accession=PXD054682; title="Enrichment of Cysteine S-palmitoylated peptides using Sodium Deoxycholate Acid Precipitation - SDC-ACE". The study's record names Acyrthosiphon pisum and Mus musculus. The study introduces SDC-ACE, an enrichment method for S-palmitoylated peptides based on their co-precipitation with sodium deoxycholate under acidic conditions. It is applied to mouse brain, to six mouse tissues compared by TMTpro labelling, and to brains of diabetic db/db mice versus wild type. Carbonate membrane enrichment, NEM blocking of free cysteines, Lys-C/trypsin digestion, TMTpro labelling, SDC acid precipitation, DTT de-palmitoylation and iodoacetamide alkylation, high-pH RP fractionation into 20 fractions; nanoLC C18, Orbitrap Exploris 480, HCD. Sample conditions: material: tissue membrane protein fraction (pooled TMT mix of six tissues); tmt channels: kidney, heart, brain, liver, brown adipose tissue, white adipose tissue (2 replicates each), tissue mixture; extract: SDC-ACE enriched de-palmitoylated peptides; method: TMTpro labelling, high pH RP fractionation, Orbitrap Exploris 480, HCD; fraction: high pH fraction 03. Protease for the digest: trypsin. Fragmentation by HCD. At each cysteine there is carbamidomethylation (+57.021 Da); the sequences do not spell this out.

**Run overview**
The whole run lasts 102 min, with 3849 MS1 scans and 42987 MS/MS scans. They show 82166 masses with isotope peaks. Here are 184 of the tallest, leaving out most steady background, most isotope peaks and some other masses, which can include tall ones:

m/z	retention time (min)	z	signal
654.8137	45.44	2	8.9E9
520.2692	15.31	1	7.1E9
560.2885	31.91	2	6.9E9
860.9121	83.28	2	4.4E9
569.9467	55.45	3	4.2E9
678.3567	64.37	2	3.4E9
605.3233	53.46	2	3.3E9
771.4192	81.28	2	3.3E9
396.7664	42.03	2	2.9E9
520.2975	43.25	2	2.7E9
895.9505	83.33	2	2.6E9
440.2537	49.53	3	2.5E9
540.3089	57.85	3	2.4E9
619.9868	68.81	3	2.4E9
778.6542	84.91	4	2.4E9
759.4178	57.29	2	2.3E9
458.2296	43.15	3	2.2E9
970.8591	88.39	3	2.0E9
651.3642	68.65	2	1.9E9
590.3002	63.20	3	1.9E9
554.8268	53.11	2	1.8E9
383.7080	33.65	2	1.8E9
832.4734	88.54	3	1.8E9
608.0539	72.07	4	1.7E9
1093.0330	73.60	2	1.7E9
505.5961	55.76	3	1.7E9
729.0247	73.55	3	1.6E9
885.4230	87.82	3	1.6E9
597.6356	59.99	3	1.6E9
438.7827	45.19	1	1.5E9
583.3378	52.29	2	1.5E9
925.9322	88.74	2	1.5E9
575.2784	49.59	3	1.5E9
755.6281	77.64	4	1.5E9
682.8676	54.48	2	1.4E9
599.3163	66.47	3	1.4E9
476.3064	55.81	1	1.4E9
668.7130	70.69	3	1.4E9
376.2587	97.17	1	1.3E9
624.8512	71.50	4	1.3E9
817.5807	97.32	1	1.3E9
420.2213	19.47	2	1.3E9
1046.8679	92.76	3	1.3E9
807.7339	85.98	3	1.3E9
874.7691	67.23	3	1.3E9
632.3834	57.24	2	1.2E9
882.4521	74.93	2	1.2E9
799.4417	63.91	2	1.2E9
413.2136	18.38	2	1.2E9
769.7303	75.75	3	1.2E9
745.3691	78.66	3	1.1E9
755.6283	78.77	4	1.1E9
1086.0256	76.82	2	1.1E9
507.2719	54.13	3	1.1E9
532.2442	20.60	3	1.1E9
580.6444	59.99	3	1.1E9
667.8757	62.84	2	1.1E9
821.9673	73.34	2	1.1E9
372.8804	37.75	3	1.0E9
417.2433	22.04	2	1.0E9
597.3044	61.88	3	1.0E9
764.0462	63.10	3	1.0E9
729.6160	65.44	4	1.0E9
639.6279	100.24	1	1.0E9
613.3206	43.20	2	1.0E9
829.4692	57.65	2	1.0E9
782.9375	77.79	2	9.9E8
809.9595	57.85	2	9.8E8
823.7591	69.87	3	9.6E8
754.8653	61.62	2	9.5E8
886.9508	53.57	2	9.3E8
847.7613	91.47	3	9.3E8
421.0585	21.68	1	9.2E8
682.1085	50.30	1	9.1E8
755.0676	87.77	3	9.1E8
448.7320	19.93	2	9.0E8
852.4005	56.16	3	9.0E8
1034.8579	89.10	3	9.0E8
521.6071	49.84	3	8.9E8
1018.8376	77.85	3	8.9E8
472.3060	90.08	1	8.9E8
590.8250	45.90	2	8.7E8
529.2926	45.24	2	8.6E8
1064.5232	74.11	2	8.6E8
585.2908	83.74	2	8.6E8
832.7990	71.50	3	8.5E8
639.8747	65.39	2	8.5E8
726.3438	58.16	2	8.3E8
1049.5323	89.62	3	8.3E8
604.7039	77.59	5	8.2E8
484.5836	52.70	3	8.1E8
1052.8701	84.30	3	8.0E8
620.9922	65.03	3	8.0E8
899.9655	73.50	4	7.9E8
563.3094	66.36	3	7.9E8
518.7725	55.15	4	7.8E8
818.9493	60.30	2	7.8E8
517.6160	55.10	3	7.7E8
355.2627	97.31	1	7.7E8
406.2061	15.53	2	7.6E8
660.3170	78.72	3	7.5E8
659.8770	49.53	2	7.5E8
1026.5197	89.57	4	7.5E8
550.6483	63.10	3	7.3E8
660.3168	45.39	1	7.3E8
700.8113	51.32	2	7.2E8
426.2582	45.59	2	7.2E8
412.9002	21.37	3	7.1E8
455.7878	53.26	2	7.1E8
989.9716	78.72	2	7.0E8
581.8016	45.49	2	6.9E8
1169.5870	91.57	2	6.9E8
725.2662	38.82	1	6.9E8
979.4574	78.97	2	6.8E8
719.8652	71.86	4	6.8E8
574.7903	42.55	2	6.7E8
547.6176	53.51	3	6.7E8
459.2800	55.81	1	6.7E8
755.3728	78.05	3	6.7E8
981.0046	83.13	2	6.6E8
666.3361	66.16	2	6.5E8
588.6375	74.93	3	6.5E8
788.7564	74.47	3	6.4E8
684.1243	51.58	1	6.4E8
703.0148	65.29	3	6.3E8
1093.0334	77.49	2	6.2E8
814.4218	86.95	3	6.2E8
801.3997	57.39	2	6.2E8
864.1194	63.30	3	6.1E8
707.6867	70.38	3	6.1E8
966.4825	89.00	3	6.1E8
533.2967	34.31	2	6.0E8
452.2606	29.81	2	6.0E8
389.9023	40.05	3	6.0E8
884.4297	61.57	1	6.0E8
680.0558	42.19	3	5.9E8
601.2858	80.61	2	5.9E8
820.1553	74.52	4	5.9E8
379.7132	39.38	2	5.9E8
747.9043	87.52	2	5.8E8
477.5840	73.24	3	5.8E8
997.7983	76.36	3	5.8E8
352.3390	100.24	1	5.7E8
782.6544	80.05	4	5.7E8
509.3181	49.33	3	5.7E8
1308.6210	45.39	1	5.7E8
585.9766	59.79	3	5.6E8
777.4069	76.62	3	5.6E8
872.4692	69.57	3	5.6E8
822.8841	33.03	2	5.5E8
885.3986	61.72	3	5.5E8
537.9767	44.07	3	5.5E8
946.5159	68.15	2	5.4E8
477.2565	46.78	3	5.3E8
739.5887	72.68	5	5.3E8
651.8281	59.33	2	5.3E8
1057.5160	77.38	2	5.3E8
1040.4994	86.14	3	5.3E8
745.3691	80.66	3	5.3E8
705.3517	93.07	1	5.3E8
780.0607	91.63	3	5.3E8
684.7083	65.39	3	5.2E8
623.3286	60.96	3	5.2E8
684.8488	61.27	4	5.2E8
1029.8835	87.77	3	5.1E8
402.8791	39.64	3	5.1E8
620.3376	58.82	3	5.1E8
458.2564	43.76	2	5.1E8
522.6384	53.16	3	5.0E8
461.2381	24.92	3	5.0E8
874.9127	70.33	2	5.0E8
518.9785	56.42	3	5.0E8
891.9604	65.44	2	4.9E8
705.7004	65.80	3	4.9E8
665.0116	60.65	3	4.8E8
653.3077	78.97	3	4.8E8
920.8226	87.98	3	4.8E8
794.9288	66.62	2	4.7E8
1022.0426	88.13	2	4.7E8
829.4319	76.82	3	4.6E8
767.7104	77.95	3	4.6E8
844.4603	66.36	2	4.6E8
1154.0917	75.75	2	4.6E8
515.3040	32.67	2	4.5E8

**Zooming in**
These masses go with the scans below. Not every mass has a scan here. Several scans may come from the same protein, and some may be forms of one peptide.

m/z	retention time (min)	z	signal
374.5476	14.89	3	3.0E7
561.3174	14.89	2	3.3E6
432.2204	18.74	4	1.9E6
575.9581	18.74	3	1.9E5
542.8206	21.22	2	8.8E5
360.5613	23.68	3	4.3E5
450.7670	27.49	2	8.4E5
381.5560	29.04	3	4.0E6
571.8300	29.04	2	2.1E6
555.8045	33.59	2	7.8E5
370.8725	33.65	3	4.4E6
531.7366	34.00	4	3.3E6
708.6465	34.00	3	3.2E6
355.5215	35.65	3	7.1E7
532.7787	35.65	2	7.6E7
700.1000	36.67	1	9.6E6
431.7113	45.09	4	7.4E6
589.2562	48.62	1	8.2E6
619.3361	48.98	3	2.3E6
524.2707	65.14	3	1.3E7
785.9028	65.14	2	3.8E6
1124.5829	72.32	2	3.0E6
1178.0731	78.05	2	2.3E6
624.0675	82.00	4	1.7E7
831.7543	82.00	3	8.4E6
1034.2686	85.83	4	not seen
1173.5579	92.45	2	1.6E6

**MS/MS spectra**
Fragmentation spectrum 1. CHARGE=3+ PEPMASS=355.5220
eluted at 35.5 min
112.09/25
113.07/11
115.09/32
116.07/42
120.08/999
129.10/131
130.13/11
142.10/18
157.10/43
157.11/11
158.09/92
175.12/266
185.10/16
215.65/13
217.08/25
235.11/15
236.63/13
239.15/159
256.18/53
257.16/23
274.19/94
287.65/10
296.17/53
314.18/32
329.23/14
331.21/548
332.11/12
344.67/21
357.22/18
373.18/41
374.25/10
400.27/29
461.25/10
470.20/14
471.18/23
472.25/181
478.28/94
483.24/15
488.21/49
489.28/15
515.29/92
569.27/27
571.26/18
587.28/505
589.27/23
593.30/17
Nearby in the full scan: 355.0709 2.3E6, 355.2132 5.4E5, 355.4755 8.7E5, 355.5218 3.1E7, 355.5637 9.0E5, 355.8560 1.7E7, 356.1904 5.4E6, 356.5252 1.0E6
Suggested sequence: VRTDDFGVR
Conf.: 0.99
Other possibilities: -
Labelled peaks: 112.09 (immonium R-NH3); 120.08 (b2-NH3 2+); 129.10 (int. GV-CO); 157.10 (int. GV); 157.11 (y1-H2O); 158.09 (y1-NH3); 175.12 (y1); 217.08 (int. TD); 236.63 (b4 2+); 239.15 (b2-NH3); 256.18 (b2); 257.16 (y2-NH3); 274.19 (y2); 314.18 (y3-NH3); 329.23 (a3); 331.21 (y3); 332.11 (int. TDD); 357.22 (b3); 373.18 (int. RTD); 461.25 (y4-NH3); 472.25 (b4); 478.28 (y4); 483.24 (y8 2+); 488.21 (int. RTDD); 569.27 (b5-H2O); 587.28 (b5); 593.30 (y5)

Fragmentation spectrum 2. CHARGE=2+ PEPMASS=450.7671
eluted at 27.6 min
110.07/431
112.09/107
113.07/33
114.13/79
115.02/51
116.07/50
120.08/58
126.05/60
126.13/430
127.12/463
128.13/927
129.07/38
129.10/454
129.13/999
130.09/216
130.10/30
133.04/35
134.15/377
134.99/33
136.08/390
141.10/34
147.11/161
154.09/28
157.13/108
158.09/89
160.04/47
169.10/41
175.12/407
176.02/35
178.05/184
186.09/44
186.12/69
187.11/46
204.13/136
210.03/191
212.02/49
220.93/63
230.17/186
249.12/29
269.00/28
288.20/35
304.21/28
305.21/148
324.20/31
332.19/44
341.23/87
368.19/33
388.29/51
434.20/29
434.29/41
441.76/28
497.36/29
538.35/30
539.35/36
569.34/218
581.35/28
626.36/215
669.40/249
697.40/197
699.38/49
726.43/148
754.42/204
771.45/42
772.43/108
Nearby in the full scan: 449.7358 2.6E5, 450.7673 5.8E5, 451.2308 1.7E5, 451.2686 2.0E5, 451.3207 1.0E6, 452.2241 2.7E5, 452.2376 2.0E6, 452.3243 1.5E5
Suggested sequence: AIRIDGAGK
Conf.: 0.99
Other possibilities: -
Labelled peaks: 112.09 (immonium R-NH3); 129.10 (y1-H2O); 130.09 (y1-NH3); 147.11 (y1); 157.13 (a2); 186.12 (y2-H2O); 187.11 (y2-NH3); 204.13 (y2); 324.20 (b3-NH3); 332.19 (y4); 341.23 (b3); 441.76 (precursor-H2O 2+); 569.34 (b5); 626.36 (b6); 669.40 (a7); 697.40 (b7); 699.38 (y7-NH3); 726.43 (a8); 754.42 (b8)

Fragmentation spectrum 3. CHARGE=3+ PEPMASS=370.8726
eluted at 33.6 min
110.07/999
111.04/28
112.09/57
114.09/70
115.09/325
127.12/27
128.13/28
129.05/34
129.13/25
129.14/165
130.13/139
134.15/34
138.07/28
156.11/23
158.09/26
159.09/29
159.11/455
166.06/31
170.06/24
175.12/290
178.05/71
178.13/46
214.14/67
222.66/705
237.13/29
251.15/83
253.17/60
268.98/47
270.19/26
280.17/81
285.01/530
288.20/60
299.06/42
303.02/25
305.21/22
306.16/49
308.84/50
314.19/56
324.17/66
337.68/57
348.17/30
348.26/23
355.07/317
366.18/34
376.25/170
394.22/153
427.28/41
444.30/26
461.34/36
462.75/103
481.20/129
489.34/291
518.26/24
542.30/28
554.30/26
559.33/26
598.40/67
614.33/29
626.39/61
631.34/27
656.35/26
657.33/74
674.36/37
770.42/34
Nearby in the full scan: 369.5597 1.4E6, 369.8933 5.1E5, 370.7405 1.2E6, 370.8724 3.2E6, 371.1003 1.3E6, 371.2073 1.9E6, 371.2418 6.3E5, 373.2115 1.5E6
Suggested sequence: SVHIDDLRR
Conf.: 0.99
Other possibilities: -
Labelled peaks: 110.07 (immonium H); 112.09 (immonium R-NH3); 158.09 (y1-NH3); 159.11 (a2); 175.12 (y1); 214.14 (y3-NH3 2+); 222.66 (y3 2+); 237.13 (int. VH); 251.15 (int. HI); 270.19 (int. LR); 280.17 (y4 2+); 306.16 (b3-H2O); 308.84 (y7 3+); 314.19 (y2-NH3); 324.17 (b3); 337.68 (y5 2+); 366.18 (int. HID); 394.22 (y6 2+); 427.28 (y3-NH3); 444.30 (y3); 462.75 (y7 2+); 481.20 (int. HIDD); 542.30 (y4-NH3); 559.33 (y4); 656.35 (y5-H2O); 657.33 (y5-NH3); 674.36 (y5); 770.42 (y6-NH3)

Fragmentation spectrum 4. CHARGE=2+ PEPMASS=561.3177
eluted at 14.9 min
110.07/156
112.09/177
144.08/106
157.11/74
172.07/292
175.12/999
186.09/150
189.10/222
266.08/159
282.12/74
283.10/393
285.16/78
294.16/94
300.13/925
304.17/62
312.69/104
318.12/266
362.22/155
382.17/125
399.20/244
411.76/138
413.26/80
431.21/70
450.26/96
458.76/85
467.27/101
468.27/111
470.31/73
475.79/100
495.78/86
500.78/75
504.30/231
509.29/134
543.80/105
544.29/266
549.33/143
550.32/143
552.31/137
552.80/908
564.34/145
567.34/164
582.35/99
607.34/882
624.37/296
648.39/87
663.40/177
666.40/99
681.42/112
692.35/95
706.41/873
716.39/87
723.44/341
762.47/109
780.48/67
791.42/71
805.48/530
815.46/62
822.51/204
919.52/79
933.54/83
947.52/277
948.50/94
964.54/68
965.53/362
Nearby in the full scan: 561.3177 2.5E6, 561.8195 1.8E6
Suggested sequence: NGQVVGHVRR
Conf.: 0.99
Other possibilities: -
Labelled peaks: 110.07 (immonium H); 112.09 (immonium R-NH3); 144.08 (a2); 157.11 (y1-H2O); 172.07 (b2); 175.12 (y1); 186.09 (int. GQ); 282.12 (b3-H2O); 283.10 (b3-NH3); 285.16 (int. GQV); 294.16 (int. VGH); 300.13 (b3); 304.17 (y5-NH3 2+); 312.69 (y5 2+); 362.22 (y6 2+); 382.17 (b4-NH3); 399.20 (b4); 411.76 (y7 2+); 413.26 (y3-NH3); 450.26 (int. GHVR); 467.27 (y8-NH3 2+); 475.79 (y8 2+); 495.78 (y9-NH3 2+); 504.30 (y9 2+); 550.32 (y4-NH3); 552.31 (precursor-H2O 2+); 552.80 (precursor-NH3 2+); 607.34 (y5-NH3); 624.37 (y5); 692.35 (b7); 706.41 (y6-NH3); 723.44 (y6); 791.42 (b8); 805.48 (y7-NH3); 822.51 (y7); 919.52 (a9); 933.54 (y8-NH3); 947.52 (b9)

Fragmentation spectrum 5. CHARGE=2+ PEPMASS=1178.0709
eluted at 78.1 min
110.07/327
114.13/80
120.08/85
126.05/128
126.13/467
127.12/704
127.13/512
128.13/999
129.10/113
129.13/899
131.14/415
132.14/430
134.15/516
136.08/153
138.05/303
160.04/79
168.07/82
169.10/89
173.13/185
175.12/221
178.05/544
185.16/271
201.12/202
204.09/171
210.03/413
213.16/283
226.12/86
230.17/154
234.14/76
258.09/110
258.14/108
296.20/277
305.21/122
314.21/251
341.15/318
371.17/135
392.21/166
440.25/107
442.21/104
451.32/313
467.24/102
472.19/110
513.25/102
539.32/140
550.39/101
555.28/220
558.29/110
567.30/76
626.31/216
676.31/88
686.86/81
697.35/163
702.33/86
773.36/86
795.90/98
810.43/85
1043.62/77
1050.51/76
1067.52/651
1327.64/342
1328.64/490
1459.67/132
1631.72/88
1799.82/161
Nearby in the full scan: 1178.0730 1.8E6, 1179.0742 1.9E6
Suggested sequence: IVTVGSPAGDMPYPCLAAYGTSK
Conf.: 0.90
Other possibilities: -
Labelled peaks: 129.10 (y1-H2O); 136.08 (immonium Y); 185.16 (a2); 213.16 (b2); 226.12 (int. PAG); 234.14 (y2); 258.14 (int. TVG); 296.20 (b3-H2O); 314.21 (b3); 341.15 (int. PAGD); 371.17 (int. PCL); 392.21 (y4); 442.21 (int. PCLA); 472.19 (int. PAGDM); 513.25 (int. PCLAA); 539.32 (b6-H2O); 555.28 (y5); 626.31 (y6); 676.31 (int. PCLAAY); 697.35 (y7); 702.33 (int. PYPCLA); 810.43 (y8); 1067.52 (y10); 1327.64 (y12); 1328.64 (y12 iso1)

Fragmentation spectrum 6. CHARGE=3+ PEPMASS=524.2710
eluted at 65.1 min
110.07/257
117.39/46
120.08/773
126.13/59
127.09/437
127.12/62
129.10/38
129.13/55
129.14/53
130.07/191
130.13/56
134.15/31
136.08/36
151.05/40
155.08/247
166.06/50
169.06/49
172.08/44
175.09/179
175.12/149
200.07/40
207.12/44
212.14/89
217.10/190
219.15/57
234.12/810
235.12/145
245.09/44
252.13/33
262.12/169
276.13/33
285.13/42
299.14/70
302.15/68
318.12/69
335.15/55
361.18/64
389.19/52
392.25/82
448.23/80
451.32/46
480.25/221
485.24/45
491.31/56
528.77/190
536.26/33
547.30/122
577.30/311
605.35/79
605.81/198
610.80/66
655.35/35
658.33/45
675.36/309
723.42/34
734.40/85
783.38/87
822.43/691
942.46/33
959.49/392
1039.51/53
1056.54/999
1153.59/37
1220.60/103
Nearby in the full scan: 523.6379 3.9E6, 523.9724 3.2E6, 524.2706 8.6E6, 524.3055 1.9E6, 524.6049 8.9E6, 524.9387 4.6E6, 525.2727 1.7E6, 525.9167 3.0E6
Suggested sequence: NFVGPPHFQVICR
Conf.: 0.99
Other possibilities: -
Labelled peaks: 110.07 (immonium H); 120.08 (immonium F); 127.09 (int. GP-CO); 155.08 (int. GP); 175.12 (y1); 207.12 (int. PH-CO); 234.12 (a2); 235.12 (int. PH); 245.09 (b2-NH3); 252.13 (int. GPP); 262.12 (b2); 276.13 (int. FQ); 285.13 (int. HF); 318.12 (y2-NH3); 335.15 (y2); 361.18 (b3); 389.19 (int. GPPH); 448.23 (y3); 480.25 (y7 2+); 528.77 (y8 2+); 547.30 (y4); 577.30 (y9 2+); 605.81 (y10 2+); 655.35 (y11 2+); 658.33 (y5-NH3); 675.36 (y5); 822.43 (y6); 942.46 (y7-NH3); 959.49 (y7); 1039.51 (y8-NH3); 1056.54 (y8); 1153.59 (y9)

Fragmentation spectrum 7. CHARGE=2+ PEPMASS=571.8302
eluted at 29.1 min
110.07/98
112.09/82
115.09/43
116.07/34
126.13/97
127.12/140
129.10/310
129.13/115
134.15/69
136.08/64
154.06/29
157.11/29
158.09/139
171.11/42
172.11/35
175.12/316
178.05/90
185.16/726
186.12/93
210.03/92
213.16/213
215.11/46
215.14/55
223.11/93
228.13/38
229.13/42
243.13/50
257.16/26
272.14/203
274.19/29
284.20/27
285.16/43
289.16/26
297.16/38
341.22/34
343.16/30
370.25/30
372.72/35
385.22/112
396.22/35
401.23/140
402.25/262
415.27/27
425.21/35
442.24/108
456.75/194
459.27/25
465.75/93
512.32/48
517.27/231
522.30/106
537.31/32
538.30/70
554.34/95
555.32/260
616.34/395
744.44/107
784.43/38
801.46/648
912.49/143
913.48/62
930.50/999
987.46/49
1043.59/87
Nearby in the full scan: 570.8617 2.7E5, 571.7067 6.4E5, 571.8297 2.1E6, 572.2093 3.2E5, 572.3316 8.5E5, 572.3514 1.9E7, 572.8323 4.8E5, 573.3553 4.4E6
Suggested sequence: VIEGKVDQVR
Conf.: 0.99
Other possibilities: -
Labelled peaks: 112.09 (immonium R-NH3); 157.11 (y1-H2O); 158.09 (y1-NH3); 175.12 (y1); 185.16 (a2); 186.12 (int. GK); 213.16 (b2); 215.14 (int. IE-CO); 228.13 (int. QV); 243.13 (int. IE); 257.16 (y2-NH3); 274.19 (y2); 343.16 (int. VDQ); 372.72 (y6 2+); 385.22 (y3-NH3); 401.23 (y7 2+); 402.25 (y3); 456.75 (y8-H2O 2+); 465.75 (y8 2+); 517.27 (y4); 522.30 (y9 2+); 616.34 (y5); 744.44 (y6); 784.43 (y7-NH3); 801.46 (y7); 912.49 (y8-H2O); 913.48 (y8-NH3); 930.50 (y8); 1043.59 (y9)

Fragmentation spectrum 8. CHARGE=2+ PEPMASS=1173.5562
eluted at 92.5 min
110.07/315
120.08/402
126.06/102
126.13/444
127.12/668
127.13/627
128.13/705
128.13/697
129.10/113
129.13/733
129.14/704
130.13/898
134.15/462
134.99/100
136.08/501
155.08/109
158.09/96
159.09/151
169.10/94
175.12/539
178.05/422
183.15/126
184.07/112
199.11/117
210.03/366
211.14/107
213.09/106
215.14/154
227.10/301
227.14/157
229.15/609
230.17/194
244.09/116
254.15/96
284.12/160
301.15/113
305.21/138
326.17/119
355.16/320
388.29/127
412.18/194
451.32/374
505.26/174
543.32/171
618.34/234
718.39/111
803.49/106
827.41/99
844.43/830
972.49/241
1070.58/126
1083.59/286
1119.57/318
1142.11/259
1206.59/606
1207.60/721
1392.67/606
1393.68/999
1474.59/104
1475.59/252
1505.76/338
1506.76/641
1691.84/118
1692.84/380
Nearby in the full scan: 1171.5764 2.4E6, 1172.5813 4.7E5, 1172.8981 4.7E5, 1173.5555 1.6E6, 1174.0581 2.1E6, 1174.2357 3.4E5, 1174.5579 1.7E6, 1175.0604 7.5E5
Suggested sequence: DQGPEQWLWSFQPELGCLR
Conf.: 0.99
Other possibilities: -
Labelled peaks: 120.08 (immonium F); 158.09 (y1-NH3); 159.09 (immonium W); 175.12 (y1); 244.09 (b2); 284.12 (int. GPE); 355.16 (int. PEQ); 412.18 (int. QGPE); 505.26 (y4); 618.34 (y5); 827.41 (y7-NH3); 844.43 (y7); 972.49 (y8); 1119.57 (y9); 1206.59 (y10); 1207.60 (y10 iso1); 1392.67 (y11); 1393.68 (y11 iso1); 1505.76 (y12); 1691.84 (y13)

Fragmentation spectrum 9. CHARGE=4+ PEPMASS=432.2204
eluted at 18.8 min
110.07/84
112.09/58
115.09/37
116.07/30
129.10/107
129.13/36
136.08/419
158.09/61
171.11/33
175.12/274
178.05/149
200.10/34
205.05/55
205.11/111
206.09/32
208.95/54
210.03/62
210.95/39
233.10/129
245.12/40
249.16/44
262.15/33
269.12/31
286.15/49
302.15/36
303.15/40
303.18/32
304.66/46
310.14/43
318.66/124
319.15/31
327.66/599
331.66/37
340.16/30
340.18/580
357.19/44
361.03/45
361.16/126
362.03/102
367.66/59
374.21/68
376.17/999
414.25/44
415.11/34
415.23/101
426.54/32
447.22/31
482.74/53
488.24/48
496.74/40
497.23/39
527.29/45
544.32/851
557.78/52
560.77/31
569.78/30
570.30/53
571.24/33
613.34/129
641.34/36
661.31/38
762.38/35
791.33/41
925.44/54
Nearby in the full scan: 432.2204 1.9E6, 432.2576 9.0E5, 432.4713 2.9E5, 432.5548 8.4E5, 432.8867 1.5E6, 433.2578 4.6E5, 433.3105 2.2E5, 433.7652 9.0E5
Suggested sequence: YIKTSAHYEENKSR
Conf.: 0.90
Other possibilities: -
Labelled peaks: 110.07 (immonium H); 112.09 (immonium R-NH3); 136.08 (immonium Y); 158.09 (y1-NH3); 175.12 (y1); 245.12 (y2-NH3); 249.16 (a2); 262.15 (y2); 482.74 (b8 2+); 661.31 (y11 2+); 762.38 (y6); 925.44 (y7)

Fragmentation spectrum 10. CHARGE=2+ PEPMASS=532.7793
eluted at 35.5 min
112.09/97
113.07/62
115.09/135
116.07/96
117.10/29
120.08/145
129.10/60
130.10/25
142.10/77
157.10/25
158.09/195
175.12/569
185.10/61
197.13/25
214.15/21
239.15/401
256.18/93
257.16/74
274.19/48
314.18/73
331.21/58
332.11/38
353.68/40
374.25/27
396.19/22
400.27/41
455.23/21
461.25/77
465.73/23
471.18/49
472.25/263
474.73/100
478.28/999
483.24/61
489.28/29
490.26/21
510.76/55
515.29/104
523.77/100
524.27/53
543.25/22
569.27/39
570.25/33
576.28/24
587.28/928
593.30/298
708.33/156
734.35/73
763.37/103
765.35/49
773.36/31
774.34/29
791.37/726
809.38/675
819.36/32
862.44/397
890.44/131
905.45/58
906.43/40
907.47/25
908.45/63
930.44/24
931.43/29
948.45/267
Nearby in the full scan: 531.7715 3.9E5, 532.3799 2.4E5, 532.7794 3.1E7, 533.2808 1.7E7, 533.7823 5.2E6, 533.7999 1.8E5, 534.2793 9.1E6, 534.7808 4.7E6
The same neutral mass as scan 1, at another charge and at about the same time. Recurring here: that scan's b4, b5, y1, y2, y3, y4, y5 and y8 2+.
Suggested sequence: VRTDDFGVR
Conf.: 0.99
Other possibilities: -
Labelled peaks: 112.09 (immonium R-NH3); 120.08 (immonium F); 129.10 (int. GV-CO); 157.10 (int. GV); 158.09 (y1-NH3); 175.12 (y1); 239.15 (b2-NH3); 256.18 (b2); 257.16 (y2-NH3); 274.19 (y2); 314.18 (y3-NH3); 331.21 (y3); 332.11 (int. TDD); 396.19 (b7 2+); 455.23 (b4-NH3); 461.25 (y4-NH3); 472.25 (b4); 474.73 (y8-NH3 2+); 478.28 (y4); 483.24 (y8 2+); 523.77 (precursor-H2O 2+); 524.27 (precursor-NH3 2+); 569.27 (b5-H2O); 570.25 (b5-NH3); 576.28 (y5-NH3); 587.28 (b5); 593.30 (y5); 708.33 (y6); 734.35 (b6); 763.37 (a7); 773.36 (b7-H2O); 774.34 (b7-NH3); 791.37 (b7); 809.38 (y7); 862.44 (a8); 890.44 (b8); 948.45 (y8-NH3)

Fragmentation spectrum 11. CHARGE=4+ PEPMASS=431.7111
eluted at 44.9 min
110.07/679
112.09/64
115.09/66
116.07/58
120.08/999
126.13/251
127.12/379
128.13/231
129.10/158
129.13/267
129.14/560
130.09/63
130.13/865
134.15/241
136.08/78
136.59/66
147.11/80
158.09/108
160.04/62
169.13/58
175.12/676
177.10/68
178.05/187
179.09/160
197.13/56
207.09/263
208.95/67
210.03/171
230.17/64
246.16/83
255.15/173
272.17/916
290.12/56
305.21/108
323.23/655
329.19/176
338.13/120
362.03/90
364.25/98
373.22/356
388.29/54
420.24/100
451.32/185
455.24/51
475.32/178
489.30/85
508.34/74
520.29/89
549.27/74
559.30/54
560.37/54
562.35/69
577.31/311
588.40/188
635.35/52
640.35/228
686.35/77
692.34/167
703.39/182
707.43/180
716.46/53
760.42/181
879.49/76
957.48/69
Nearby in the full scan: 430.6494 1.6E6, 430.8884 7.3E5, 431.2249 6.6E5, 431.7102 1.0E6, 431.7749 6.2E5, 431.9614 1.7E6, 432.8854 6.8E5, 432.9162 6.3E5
Suggested sequence: no reliable match

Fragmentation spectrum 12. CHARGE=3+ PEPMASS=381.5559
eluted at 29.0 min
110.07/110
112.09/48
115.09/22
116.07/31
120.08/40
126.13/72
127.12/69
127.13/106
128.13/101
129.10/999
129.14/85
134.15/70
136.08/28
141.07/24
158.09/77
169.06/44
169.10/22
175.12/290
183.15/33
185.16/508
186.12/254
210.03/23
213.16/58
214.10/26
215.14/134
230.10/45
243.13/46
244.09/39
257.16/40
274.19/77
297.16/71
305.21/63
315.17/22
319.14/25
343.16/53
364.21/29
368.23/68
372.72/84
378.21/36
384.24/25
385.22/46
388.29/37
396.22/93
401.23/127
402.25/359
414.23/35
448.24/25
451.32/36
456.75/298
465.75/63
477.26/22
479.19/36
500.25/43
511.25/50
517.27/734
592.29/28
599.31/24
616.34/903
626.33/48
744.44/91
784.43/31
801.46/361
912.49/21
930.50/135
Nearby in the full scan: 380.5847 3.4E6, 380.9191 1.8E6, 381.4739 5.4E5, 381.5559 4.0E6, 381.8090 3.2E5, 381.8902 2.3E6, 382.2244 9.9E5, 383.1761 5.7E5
The same neutral mass as scan 7, in a different charge state and at about the same time. Shared peaks include that scan's y4, y5, y6, y6 2+, y7, y7 2+, y8 and y8 2+.
Suggested sequence: VIEGKVDQVR
Conf.: 0.99
Other possibilities: -
Labelled peaks: 112.09 (immonium R-NH3); 158.09 (y1-NH3); 175.12 (y1); 185.16 (a2); 186.12 (int. GK); 213.16 (b2); 215.14 (int. IE-CO); 243.13 (int. IE); 244.09 (int. DQ); 257.16 (y2-NH3); 274.19 (y2); 297.16 (int. EGK-H2O); 315.17 (int. EGK); 343.16 (int. VDQ); 364.21 (y6-NH3 2+); 372.72 (y6 2+); 384.24 (y3-H2O); 385.22 (y3-NH3); 401.23 (y7 2+); 402.25 (y3); 414.23 (int. EGKV); 456.75 (y8-H2O 2+); 465.75 (y8 2+); 500.25 (y4-NH3); 517.27 (y4); 599.31 (y5-NH3); 616.34 (y5); 744.44 (y6); 784.43 (y7-NH3); 801.46 (y7); 912.49 (y8-H2O); 930.50 (y8)

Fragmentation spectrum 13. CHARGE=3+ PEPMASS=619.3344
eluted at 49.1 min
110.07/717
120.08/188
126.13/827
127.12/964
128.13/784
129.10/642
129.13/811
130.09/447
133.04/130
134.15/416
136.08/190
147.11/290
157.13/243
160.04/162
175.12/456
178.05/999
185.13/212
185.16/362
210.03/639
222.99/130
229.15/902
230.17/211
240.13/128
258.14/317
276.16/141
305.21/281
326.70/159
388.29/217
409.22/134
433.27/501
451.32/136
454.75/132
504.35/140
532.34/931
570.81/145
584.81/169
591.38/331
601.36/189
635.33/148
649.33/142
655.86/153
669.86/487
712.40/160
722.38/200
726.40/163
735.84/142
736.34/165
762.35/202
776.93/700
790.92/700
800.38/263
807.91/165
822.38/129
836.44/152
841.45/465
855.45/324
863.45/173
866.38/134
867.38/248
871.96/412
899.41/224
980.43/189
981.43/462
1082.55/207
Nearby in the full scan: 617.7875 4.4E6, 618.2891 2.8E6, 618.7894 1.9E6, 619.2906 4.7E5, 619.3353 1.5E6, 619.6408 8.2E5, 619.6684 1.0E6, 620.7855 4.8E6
Suggested sequence: IALDERGQRLGELEEK
Conf.: 0.99
Other possibilities: -
Labelled peaks: 129.10 (y1-H2O); 130.09 (y1-NH3); 147.11 (y1); 157.13 (a2); 185.13 (b2); 258.14 (y2-H2O); 276.16 (y2); 409.22 (y7 2+); 570.81 (y10-H2O 2+); 669.86 (b12 2+); 722.38 (y12 2+); 726.40 (b13 2+); 790.92 (b14 2+); 836.44 (y14 2+); 855.45 (b15 2+); 863.45 (y15-NH3 2+); 871.96 (y15 2+)

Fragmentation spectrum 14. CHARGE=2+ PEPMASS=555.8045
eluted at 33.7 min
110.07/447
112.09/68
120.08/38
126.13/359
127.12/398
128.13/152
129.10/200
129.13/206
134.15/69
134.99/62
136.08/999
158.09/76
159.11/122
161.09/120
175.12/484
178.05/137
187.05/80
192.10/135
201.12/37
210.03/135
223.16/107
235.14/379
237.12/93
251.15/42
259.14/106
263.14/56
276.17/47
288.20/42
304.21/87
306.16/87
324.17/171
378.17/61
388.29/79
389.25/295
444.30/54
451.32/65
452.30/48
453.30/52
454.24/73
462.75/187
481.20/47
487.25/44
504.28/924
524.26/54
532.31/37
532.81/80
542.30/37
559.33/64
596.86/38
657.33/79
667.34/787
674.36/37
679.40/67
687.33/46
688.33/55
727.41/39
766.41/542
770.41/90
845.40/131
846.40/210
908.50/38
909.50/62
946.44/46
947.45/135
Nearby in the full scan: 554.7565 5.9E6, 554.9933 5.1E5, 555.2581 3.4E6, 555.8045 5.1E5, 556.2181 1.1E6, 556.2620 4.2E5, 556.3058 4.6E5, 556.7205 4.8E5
Same neutral mass as scan 3, at another charge and at about the same time. Shared peaks include scan 3's b3, y1, y3, y4, y5 and y7 2+.
Suggested sequence: SVHIDDLRR
Conf.: 0.99
Other possibilities: -
Labelled peaks: 110.07 (immonium H); 112.09 (immonium R-NH3); 158.09 (y1-NH3); 159.11 (a2); 175.12 (y1); 306.16 (b3-H2O); 324.17 (b3); 444.30 (y3); 454.24 (y7-NH3 2+); 462.75 (y7 2+); 542.30 (y4-NH3); 559.33 (y4); 657.33 (y5-NH3); 674.36 (y5); 770.41 (y6-NH3)

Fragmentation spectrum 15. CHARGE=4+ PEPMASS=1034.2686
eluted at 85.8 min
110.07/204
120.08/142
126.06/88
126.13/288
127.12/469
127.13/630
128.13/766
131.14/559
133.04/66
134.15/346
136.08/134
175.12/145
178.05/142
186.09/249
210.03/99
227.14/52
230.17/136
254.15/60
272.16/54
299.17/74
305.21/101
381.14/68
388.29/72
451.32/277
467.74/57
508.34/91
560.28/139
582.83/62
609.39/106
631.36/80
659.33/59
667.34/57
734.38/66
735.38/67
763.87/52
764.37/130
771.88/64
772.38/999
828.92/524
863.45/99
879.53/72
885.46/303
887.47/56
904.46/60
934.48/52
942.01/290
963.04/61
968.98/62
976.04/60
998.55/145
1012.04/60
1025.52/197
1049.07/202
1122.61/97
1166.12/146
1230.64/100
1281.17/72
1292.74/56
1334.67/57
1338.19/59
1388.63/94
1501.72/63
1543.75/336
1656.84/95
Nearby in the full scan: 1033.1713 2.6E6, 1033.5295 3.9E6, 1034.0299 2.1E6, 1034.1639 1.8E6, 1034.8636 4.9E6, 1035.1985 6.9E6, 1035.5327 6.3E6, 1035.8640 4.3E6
Suggested sequence: VEFDDKGN(deam)VITSYGNPILLNSSIPEDATIKADINQWR
Conf.: 0.20
Other possibilities: VEFDDKGNVITSYGN(deam)PILLNSSIPEDATIKADINQWR 0.15; VEFDDKGNVITSYGNPILLN(deam)SSIPEDATIKADINQWR 0.10
Labelled peaks, assuming the first: 120.08 (immonium F); 136.08 (immonium Y); 175.12 (y1); 771.88 (y13-NH3 2+); 828.92 (y14 2+); 885.46 (y15 2+); 1656.84 (y14)

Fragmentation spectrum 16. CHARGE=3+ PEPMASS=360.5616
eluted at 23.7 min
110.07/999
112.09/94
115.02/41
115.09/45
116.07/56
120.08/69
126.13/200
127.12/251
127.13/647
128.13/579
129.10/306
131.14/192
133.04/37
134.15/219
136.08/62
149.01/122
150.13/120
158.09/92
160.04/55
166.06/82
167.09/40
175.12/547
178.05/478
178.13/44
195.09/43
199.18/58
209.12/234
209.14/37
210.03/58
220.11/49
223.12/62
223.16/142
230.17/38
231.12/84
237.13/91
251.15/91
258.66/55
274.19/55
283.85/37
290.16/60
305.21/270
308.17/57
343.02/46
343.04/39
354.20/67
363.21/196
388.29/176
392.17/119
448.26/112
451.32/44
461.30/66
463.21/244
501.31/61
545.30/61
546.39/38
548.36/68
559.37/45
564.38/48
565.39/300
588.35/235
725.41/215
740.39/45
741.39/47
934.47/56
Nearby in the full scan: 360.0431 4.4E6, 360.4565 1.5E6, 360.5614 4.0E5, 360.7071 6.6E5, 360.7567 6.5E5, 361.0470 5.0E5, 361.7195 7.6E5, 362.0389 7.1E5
Suggested sequence: LLKHSNIVR
Conf.: 0.98
Other possibilities: -
Labelled peaks: 110.07 (immonium H); 112.09 (immonium R-NH3); 158.09 (y1-NH3); 175.12 (y1); 199.18 (a2); 274.19 (y2); 354.20 (y6-H2O 2+); 363.21 (y6 2+); 501.31 (y4); 588.35 (y5); 725.41 (y6)

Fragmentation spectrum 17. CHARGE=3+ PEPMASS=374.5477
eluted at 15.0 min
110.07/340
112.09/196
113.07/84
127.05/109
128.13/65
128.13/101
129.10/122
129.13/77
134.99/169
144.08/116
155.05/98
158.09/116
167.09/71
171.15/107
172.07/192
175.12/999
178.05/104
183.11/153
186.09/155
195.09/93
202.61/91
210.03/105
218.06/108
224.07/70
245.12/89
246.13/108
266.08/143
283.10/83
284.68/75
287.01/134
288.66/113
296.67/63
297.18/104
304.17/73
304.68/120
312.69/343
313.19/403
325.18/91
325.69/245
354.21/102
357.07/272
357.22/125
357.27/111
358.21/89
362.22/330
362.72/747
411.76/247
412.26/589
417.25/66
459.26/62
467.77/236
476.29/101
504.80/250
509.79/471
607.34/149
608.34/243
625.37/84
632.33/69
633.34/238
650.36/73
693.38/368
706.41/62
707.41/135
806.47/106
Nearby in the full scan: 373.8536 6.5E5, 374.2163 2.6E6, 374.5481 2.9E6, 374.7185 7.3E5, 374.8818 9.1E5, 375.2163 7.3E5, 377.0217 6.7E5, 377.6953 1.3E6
Same neutral mass as scan 4, at another charge and at about the same time. Recurring here: scan 4's b2, y1, y5 2+, y6 2+ and y7 2+.
Suggested sequence: NGQVVGHVRR
Conf.: 0.99
Other possibilities: -
Labelled peaks: 110.07 (immonium H); 112.09 (immonium R-NH3); 144.08 (a2); 155.05 (b2-NH3); 158.09 (y1-NH3); 172.07 (b2); 175.12 (y1); 283.10 (b3-NH3); 304.17 (y5-NH3 2+); 312.69 (y5 2+); 362.22 (y6 2+); 411.76 (y7 2+); 607.34 (y5-NH3); 706.41 (y6-NH3)

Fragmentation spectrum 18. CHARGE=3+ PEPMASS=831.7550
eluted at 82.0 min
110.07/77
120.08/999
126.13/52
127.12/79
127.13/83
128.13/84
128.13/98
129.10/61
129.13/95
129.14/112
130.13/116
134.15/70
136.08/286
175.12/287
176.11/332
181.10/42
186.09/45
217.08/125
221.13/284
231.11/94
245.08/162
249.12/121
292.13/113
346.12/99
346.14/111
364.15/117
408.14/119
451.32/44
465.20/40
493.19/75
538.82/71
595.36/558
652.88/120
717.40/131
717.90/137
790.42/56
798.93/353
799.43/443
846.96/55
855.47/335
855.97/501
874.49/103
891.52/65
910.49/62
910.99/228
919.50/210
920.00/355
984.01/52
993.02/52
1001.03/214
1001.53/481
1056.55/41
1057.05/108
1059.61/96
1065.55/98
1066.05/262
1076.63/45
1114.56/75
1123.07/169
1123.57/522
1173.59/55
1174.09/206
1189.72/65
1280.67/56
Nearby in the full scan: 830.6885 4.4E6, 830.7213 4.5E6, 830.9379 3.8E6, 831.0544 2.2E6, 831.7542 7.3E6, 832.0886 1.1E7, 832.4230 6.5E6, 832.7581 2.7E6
Suggested sequence: FTDEYQLYEDIGKGAFSVVRR
Conf.: 0.99
Other possibilities: -
Labelled peaks: 120.08 (immonium F); 136.08 (immonium Y); 175.12 (y1); 217.08 (int. TD); 221.13 (a2); 231.11 (b2-H2O); 245.08 (int. DE); 249.12 (b2); 292.13 (int. YQ); 346.12 (int. TDE); 346.14 (b3-H2O); 364.15 (b3); 408.14 (int. DEY); 465.20 (a4); 493.19 (b4); 538.82 (y10 2+); 595.36 (y11 2+); 652.88 (y12 2+); 717.40 (y13 2+); 717.90 (y13 2+ iso1); 790.42 (y14-NH3 2+); 798.93 (y14 2+); 799.43 (y14 2+ iso1); 846.96 (y15-NH3 2+); 855.47 (y15 2+); 855.97 (y15 2+ iso1); 874.49 (y8-NH3); 891.52 (y8); 910.49 (y16-H2O 2+); 910.99 (y16-NH3 2+); 919.50 (y16 2+); 920.00 (y16 2+ iso1); 1001.03 (y17 2+); 1001.53 (y17 2+ iso1); 1056.55 (y18-H2O 2+); 1057.05 (y18-NH3 2+); 1059.61 (y10-NH3); 1065.55 (y18 2+); 1076.63 (y10); 1114.56 (y19-NH3 2+); 1123.07 (y19 2+); 1173.59 (y20 2+); 1189.72 (y11)

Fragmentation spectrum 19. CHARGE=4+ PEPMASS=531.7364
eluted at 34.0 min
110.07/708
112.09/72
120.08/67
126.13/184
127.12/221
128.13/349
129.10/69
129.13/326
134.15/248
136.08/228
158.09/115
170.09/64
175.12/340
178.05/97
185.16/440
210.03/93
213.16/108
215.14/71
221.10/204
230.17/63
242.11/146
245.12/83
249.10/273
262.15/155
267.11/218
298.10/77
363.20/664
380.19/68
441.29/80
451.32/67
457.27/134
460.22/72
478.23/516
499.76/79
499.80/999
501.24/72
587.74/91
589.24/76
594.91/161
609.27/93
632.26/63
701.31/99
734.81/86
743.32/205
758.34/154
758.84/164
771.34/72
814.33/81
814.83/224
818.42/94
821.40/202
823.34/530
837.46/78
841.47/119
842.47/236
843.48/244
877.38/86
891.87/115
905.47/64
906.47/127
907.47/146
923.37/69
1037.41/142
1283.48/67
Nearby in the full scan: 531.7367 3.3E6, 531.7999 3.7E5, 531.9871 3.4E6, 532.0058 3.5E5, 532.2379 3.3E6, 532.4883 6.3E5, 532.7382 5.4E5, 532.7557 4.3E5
Suggested sequence: VIEHCSNFREENMDTSR
Conf.: 0.99
Other possibilities: -
Labelled peaks: 110.07 (immonium H); 112.09 (immonium R-NH3); 120.08 (immonium F); 158.09 (y1-NH3); 175.12 (y1); 185.16 (a2); 213.16 (b2); 245.12 (y2-NH3); 249.10 (int. EH-H2O); 262.15 (y2); 267.11 (int. EH); 298.10 (int. HC); 363.20 (y3); 380.19 (int. IEH); 460.22 (y4-H2O); 478.23 (y4); 594.91 (y14 3+); 609.27 (y5); 701.31 (b11 2+); 734.81 (y12-NH3 2+); 743.32 (y12 2+); 758.34 (b12 2+); 758.84 (b12 2+ iso1); 814.33 (y13-H2O 2+); 814.83 (y13-NH3 2+); 823.34 (y13 2+); 891.87 (y14 2+)

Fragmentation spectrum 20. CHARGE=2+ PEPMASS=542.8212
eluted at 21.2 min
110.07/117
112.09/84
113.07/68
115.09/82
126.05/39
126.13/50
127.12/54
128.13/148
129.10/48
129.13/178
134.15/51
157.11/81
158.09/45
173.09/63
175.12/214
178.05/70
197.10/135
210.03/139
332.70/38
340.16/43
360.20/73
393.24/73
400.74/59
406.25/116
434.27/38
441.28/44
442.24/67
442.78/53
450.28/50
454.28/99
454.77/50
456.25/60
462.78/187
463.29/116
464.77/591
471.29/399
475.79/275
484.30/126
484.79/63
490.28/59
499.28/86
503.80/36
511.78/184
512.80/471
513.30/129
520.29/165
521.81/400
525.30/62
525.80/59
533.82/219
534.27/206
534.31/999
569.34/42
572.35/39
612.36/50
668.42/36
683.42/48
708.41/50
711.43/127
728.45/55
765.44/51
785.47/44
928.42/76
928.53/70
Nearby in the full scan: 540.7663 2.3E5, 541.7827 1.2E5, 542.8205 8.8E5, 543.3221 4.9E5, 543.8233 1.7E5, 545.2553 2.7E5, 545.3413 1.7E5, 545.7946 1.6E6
Suggested sequence: DALRRLGQR
Conf.: 0.65
Other possibilities: -
Labelled peaks: 112.09 (immonium R-NH3); 157.11 (y1-H2O); 158.09 (y1-NH3); 175.12 (y1); 360.20 (y3); 393.24 (y6 2+); 441.28 (y7-NH3 2+); 456.25 (b4); 533.82 (precursor-H2O 2+); 534.31 (precursor-NH3 2+); 612.36 (b5); 708.41 (b6-NH3); 765.44 (b7-NH3); 785.47 (y6)

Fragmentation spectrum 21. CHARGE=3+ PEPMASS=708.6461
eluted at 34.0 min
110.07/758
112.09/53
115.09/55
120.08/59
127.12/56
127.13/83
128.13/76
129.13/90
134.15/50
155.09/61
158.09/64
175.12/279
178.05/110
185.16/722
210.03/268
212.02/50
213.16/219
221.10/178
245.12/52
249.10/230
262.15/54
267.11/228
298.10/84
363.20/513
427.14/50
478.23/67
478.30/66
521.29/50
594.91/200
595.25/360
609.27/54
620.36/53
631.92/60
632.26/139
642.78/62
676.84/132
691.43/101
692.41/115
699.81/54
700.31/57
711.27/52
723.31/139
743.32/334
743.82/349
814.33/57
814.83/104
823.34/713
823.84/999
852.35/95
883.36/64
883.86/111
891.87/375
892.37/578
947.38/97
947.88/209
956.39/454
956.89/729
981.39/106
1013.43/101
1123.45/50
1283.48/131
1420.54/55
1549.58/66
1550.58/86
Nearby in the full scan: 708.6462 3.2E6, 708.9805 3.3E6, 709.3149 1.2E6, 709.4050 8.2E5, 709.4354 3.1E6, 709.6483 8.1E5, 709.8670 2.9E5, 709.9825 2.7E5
The same neutral mass as scan 19, at another charge and at about the same time. Recurring here: that scan's y2, y3, y4, y5, y12 2+, y13 2+, y14 2+ and y14 3+.
Suggested sequence: VIEHCSNFREENMDTSR
Conf.: 0.99
Other possibilities: -
Labelled peaks: 110.07 (immonium H); 112.09 (immonium R-NH3); 120.08 (immonium F); 158.09 (y1-NH3); 175.12 (y1); 185.16 (a2); 213.16 (b2); 245.12 (y2-NH3); 249.10 (int. EH-H2O); 262.15 (y2); 267.11 (int. EH); 298.10 (int. HC); 363.20 (y3); 427.14 (int. EHC); 478.23 (y4); 594.91 (y14 3+); 595.25 (y14 3+ iso1); 609.27 (y5); 642.78 (y10 2+); 699.81 (y11 2+); 700.31 (y11 2+ iso1); 723.31 (y6); 743.32 (y12 2+); 743.82 (y12 2+ iso1); 814.33 (y13-H2O 2+); 814.83 (y13-NH3 2+); 823.34 (y13 2+); 823.84 (y13 2+ iso1); 852.35 (y7); 883.36 (y14-NH3 2+); 883.86 (y14-NH3 2+ iso1); 891.87 (y14 2+); 892.37 (y14 2+ iso1); 947.38 (y15-H2O 2+); 947.88 (y15-NH3 2+); 956.39 (y15 2+); 956.89 (y15 2+ iso1); 981.39 (y8)

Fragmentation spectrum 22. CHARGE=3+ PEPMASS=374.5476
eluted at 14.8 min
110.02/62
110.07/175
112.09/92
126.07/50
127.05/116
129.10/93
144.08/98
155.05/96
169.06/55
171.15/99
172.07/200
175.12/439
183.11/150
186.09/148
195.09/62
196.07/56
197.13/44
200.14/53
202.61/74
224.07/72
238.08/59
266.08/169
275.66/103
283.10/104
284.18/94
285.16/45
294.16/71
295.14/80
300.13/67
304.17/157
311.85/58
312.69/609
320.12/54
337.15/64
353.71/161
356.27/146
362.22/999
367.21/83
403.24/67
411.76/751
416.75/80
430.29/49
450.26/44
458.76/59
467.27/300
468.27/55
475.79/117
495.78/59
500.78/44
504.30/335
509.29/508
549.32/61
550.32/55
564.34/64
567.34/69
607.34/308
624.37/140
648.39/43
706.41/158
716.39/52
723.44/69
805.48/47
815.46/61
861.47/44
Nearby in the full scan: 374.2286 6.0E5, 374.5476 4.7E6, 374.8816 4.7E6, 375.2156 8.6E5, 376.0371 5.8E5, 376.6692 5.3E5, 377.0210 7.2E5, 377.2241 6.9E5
Same neutral mass as scan 4, at another charge and at about the same time. Recurring here: scan 4's y1, y5, y5 2+, y6, y6 2+, y7 2+, y8 2+ and y9 2+.
Suggested sequence: NGQVVGHVRR
Conf.: 0.99
Other possibilities: -
Labelled peaks: 110.07 (immonium H); 112.09 (immonium R-NH3); 144.08 (a2); 155.05 (b2-NH3); 172.07 (b2); 175.12 (y1); 186.09 (int. GQ); 195.09 (int. GH); 275.66 (y4-NH3 2+); 283.10 (b3-NH3); 284.18 (y4 2+); 285.16 (int. GQV); 294.16 (int. VGH); 300.13 (b3); 304.17 (y5-NH3 2+); 312.69 (y5 2+); 353.71 (y6-NH3 2+); 362.22 (y6 2+); 403.24 (y7-NH3 2+); 411.76 (y7 2+); 430.29 (y3); 450.26 (int. GHVR); 467.27 (y8-NH3 2+); 475.79 (y8 2+); 495.78 (y9-NH3 2+); 504.30 (y9 2+); 550.32 (y4-NH3); 607.34 (y5-NH3); 624.37 (y5); 706.41 (y6-NH3); 723.44 (y6); 805.48 (y7-NH3)

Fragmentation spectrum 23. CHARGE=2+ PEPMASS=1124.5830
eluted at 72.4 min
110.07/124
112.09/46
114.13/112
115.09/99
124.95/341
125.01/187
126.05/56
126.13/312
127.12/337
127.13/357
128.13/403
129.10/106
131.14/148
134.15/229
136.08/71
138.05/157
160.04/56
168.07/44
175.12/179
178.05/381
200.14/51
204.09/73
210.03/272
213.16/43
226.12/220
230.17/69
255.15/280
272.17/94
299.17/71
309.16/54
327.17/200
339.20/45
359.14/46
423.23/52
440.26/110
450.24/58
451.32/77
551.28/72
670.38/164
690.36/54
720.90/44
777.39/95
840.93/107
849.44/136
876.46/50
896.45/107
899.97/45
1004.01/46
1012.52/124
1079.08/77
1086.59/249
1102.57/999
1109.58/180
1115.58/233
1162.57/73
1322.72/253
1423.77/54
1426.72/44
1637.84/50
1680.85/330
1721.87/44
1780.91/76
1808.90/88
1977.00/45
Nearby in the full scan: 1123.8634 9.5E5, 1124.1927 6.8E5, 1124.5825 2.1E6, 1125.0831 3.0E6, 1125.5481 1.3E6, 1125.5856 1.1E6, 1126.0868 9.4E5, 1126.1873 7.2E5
Suggested sequence: (pyro)-QLPQTPCTPRPLVSYSPAPR
Conf.: 0.99
Other possibilities: -
Labelled peaks: 112.09 (immonium R-NH3); 136.08 (immonium Y); 175.12 (y1); 255.15 (y2-NH3); 272.17 (y2); 309.16 (int. PQT-H2O); 327.17 (int. PQT); 339.20 (int. LPQ); 359.14 (int. TPC); 423.23 (y4-NH3); 440.26 (y4); 450.24 (b4); 551.28 (b5); 670.38 (y12 2+); 690.36 (y6); 720.90 (y13 2+); 777.39 (y7); 840.93 (y15-NH3 2+); 849.44 (y15 2+); 876.46 (y8); 896.45 (b16-NH3 2+); 899.97 (y16 2+); 1004.01 (y18-NH3 2+); 1012.52 (y18 2+); 1086.59 (y10); 1115.58 (precursor-H2O 2+); 1162.57 (b10); 1322.72 (y12-NH3); 1423.77 (y13-NH3); 1680.85 (y15-NH3); 1721.87 (b15); 1780.91 (y16-H2O); 1808.90 (b16); 1977.00 (b18)

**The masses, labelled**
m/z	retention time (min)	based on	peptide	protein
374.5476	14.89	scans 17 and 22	NGQVVGHVRR	Sardh
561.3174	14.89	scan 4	NGQVVGHVRR	Sardh
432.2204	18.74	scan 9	YIKTSAHYEENKSR	Cyfip1
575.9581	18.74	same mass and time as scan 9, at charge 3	YIKTSAHYEENKSR	Cyfip1
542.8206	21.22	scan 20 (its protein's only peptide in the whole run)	DALRRLGQR (uncertain)	Or9s15, if the peptide is right (rests on one peptide)
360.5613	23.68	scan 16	LLKHSNIVR	Camk2b
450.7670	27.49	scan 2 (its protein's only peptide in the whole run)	AIRIDGAGK	Tor1aip1 (rests on one peptide)
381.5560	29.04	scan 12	VIEGKVDQVR	Atp11a
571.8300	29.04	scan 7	VIEGKVDQVR	Atp11a
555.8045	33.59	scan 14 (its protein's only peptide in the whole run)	SVHIDDLRR	Rnf213 (rests on one peptide)
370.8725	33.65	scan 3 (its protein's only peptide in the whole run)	SVHIDDLRR	Rnf213 (rests on one peptide)
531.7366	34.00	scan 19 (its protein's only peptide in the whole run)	VIEHCSNFREENMDTSR	Zer1 (rests on one peptide)
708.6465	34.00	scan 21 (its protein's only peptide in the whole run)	VIEHCSNFREENMDTSR	Zer1 (rests on one peptide)
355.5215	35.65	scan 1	VRTDDFGVR	Sardh
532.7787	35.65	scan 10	VRTDDFGVR	Sardh
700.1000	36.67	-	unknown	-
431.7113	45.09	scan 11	unknown	-
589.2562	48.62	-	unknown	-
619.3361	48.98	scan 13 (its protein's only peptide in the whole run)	IALDERGQRLGELEEK	Stxbp5l (rests on one peptide)
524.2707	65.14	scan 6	NFVGPPHFQVICR	Cyfip1
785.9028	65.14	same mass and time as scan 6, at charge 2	NFVGPPHFQVICR	Cyfip1
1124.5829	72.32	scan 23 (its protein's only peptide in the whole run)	(pyro)-QLPQTPCTPRPLVSYSPAPR	Cacna1a (rests on one peptide)
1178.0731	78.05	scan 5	IVTVGSPAGDMPYPCLAAYGTSK	Hsd11b2
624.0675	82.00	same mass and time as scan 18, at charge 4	FTDEYQLYEDIGKGAFSVVRR	Camk2b
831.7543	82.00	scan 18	FTDEYQLYEDIGKGAFSVVRR	Camk2b
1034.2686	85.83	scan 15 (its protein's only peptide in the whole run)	VEFDDKGN(deam)VITSYGNPILLNSSIPEDATIKADINQWR (only a guess)	Nt5e, if the peptide is right (rests on one peptide)
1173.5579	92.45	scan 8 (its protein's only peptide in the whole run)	DQGPEQWLWSFQPELGCLR	Plxnb1 (rests on one peptide)

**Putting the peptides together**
- Scans 1, 4, 10, 17 and 22: 2 peptides of Sarcosine dehydrogenase, mitochondrial (Sardh, Q99LB7). These scans cover residues 243-251 and 846-855 of its 919 residues.
- Scans 6 and 9: 2 peptides of Cytoplasmic FMR1-interacting protein 1 (Cyfip1, Q7TMB8). These scans cover residues 318-331 and 907-919 of its 1253 residues.
- Scans 16 and 18: 2 peptides of Calcium/calmodulin-dependent protein kinase type II subunit beta (Camk2b, P28652). These scans cover residues 10-30 and 67-75 of its 542 residues.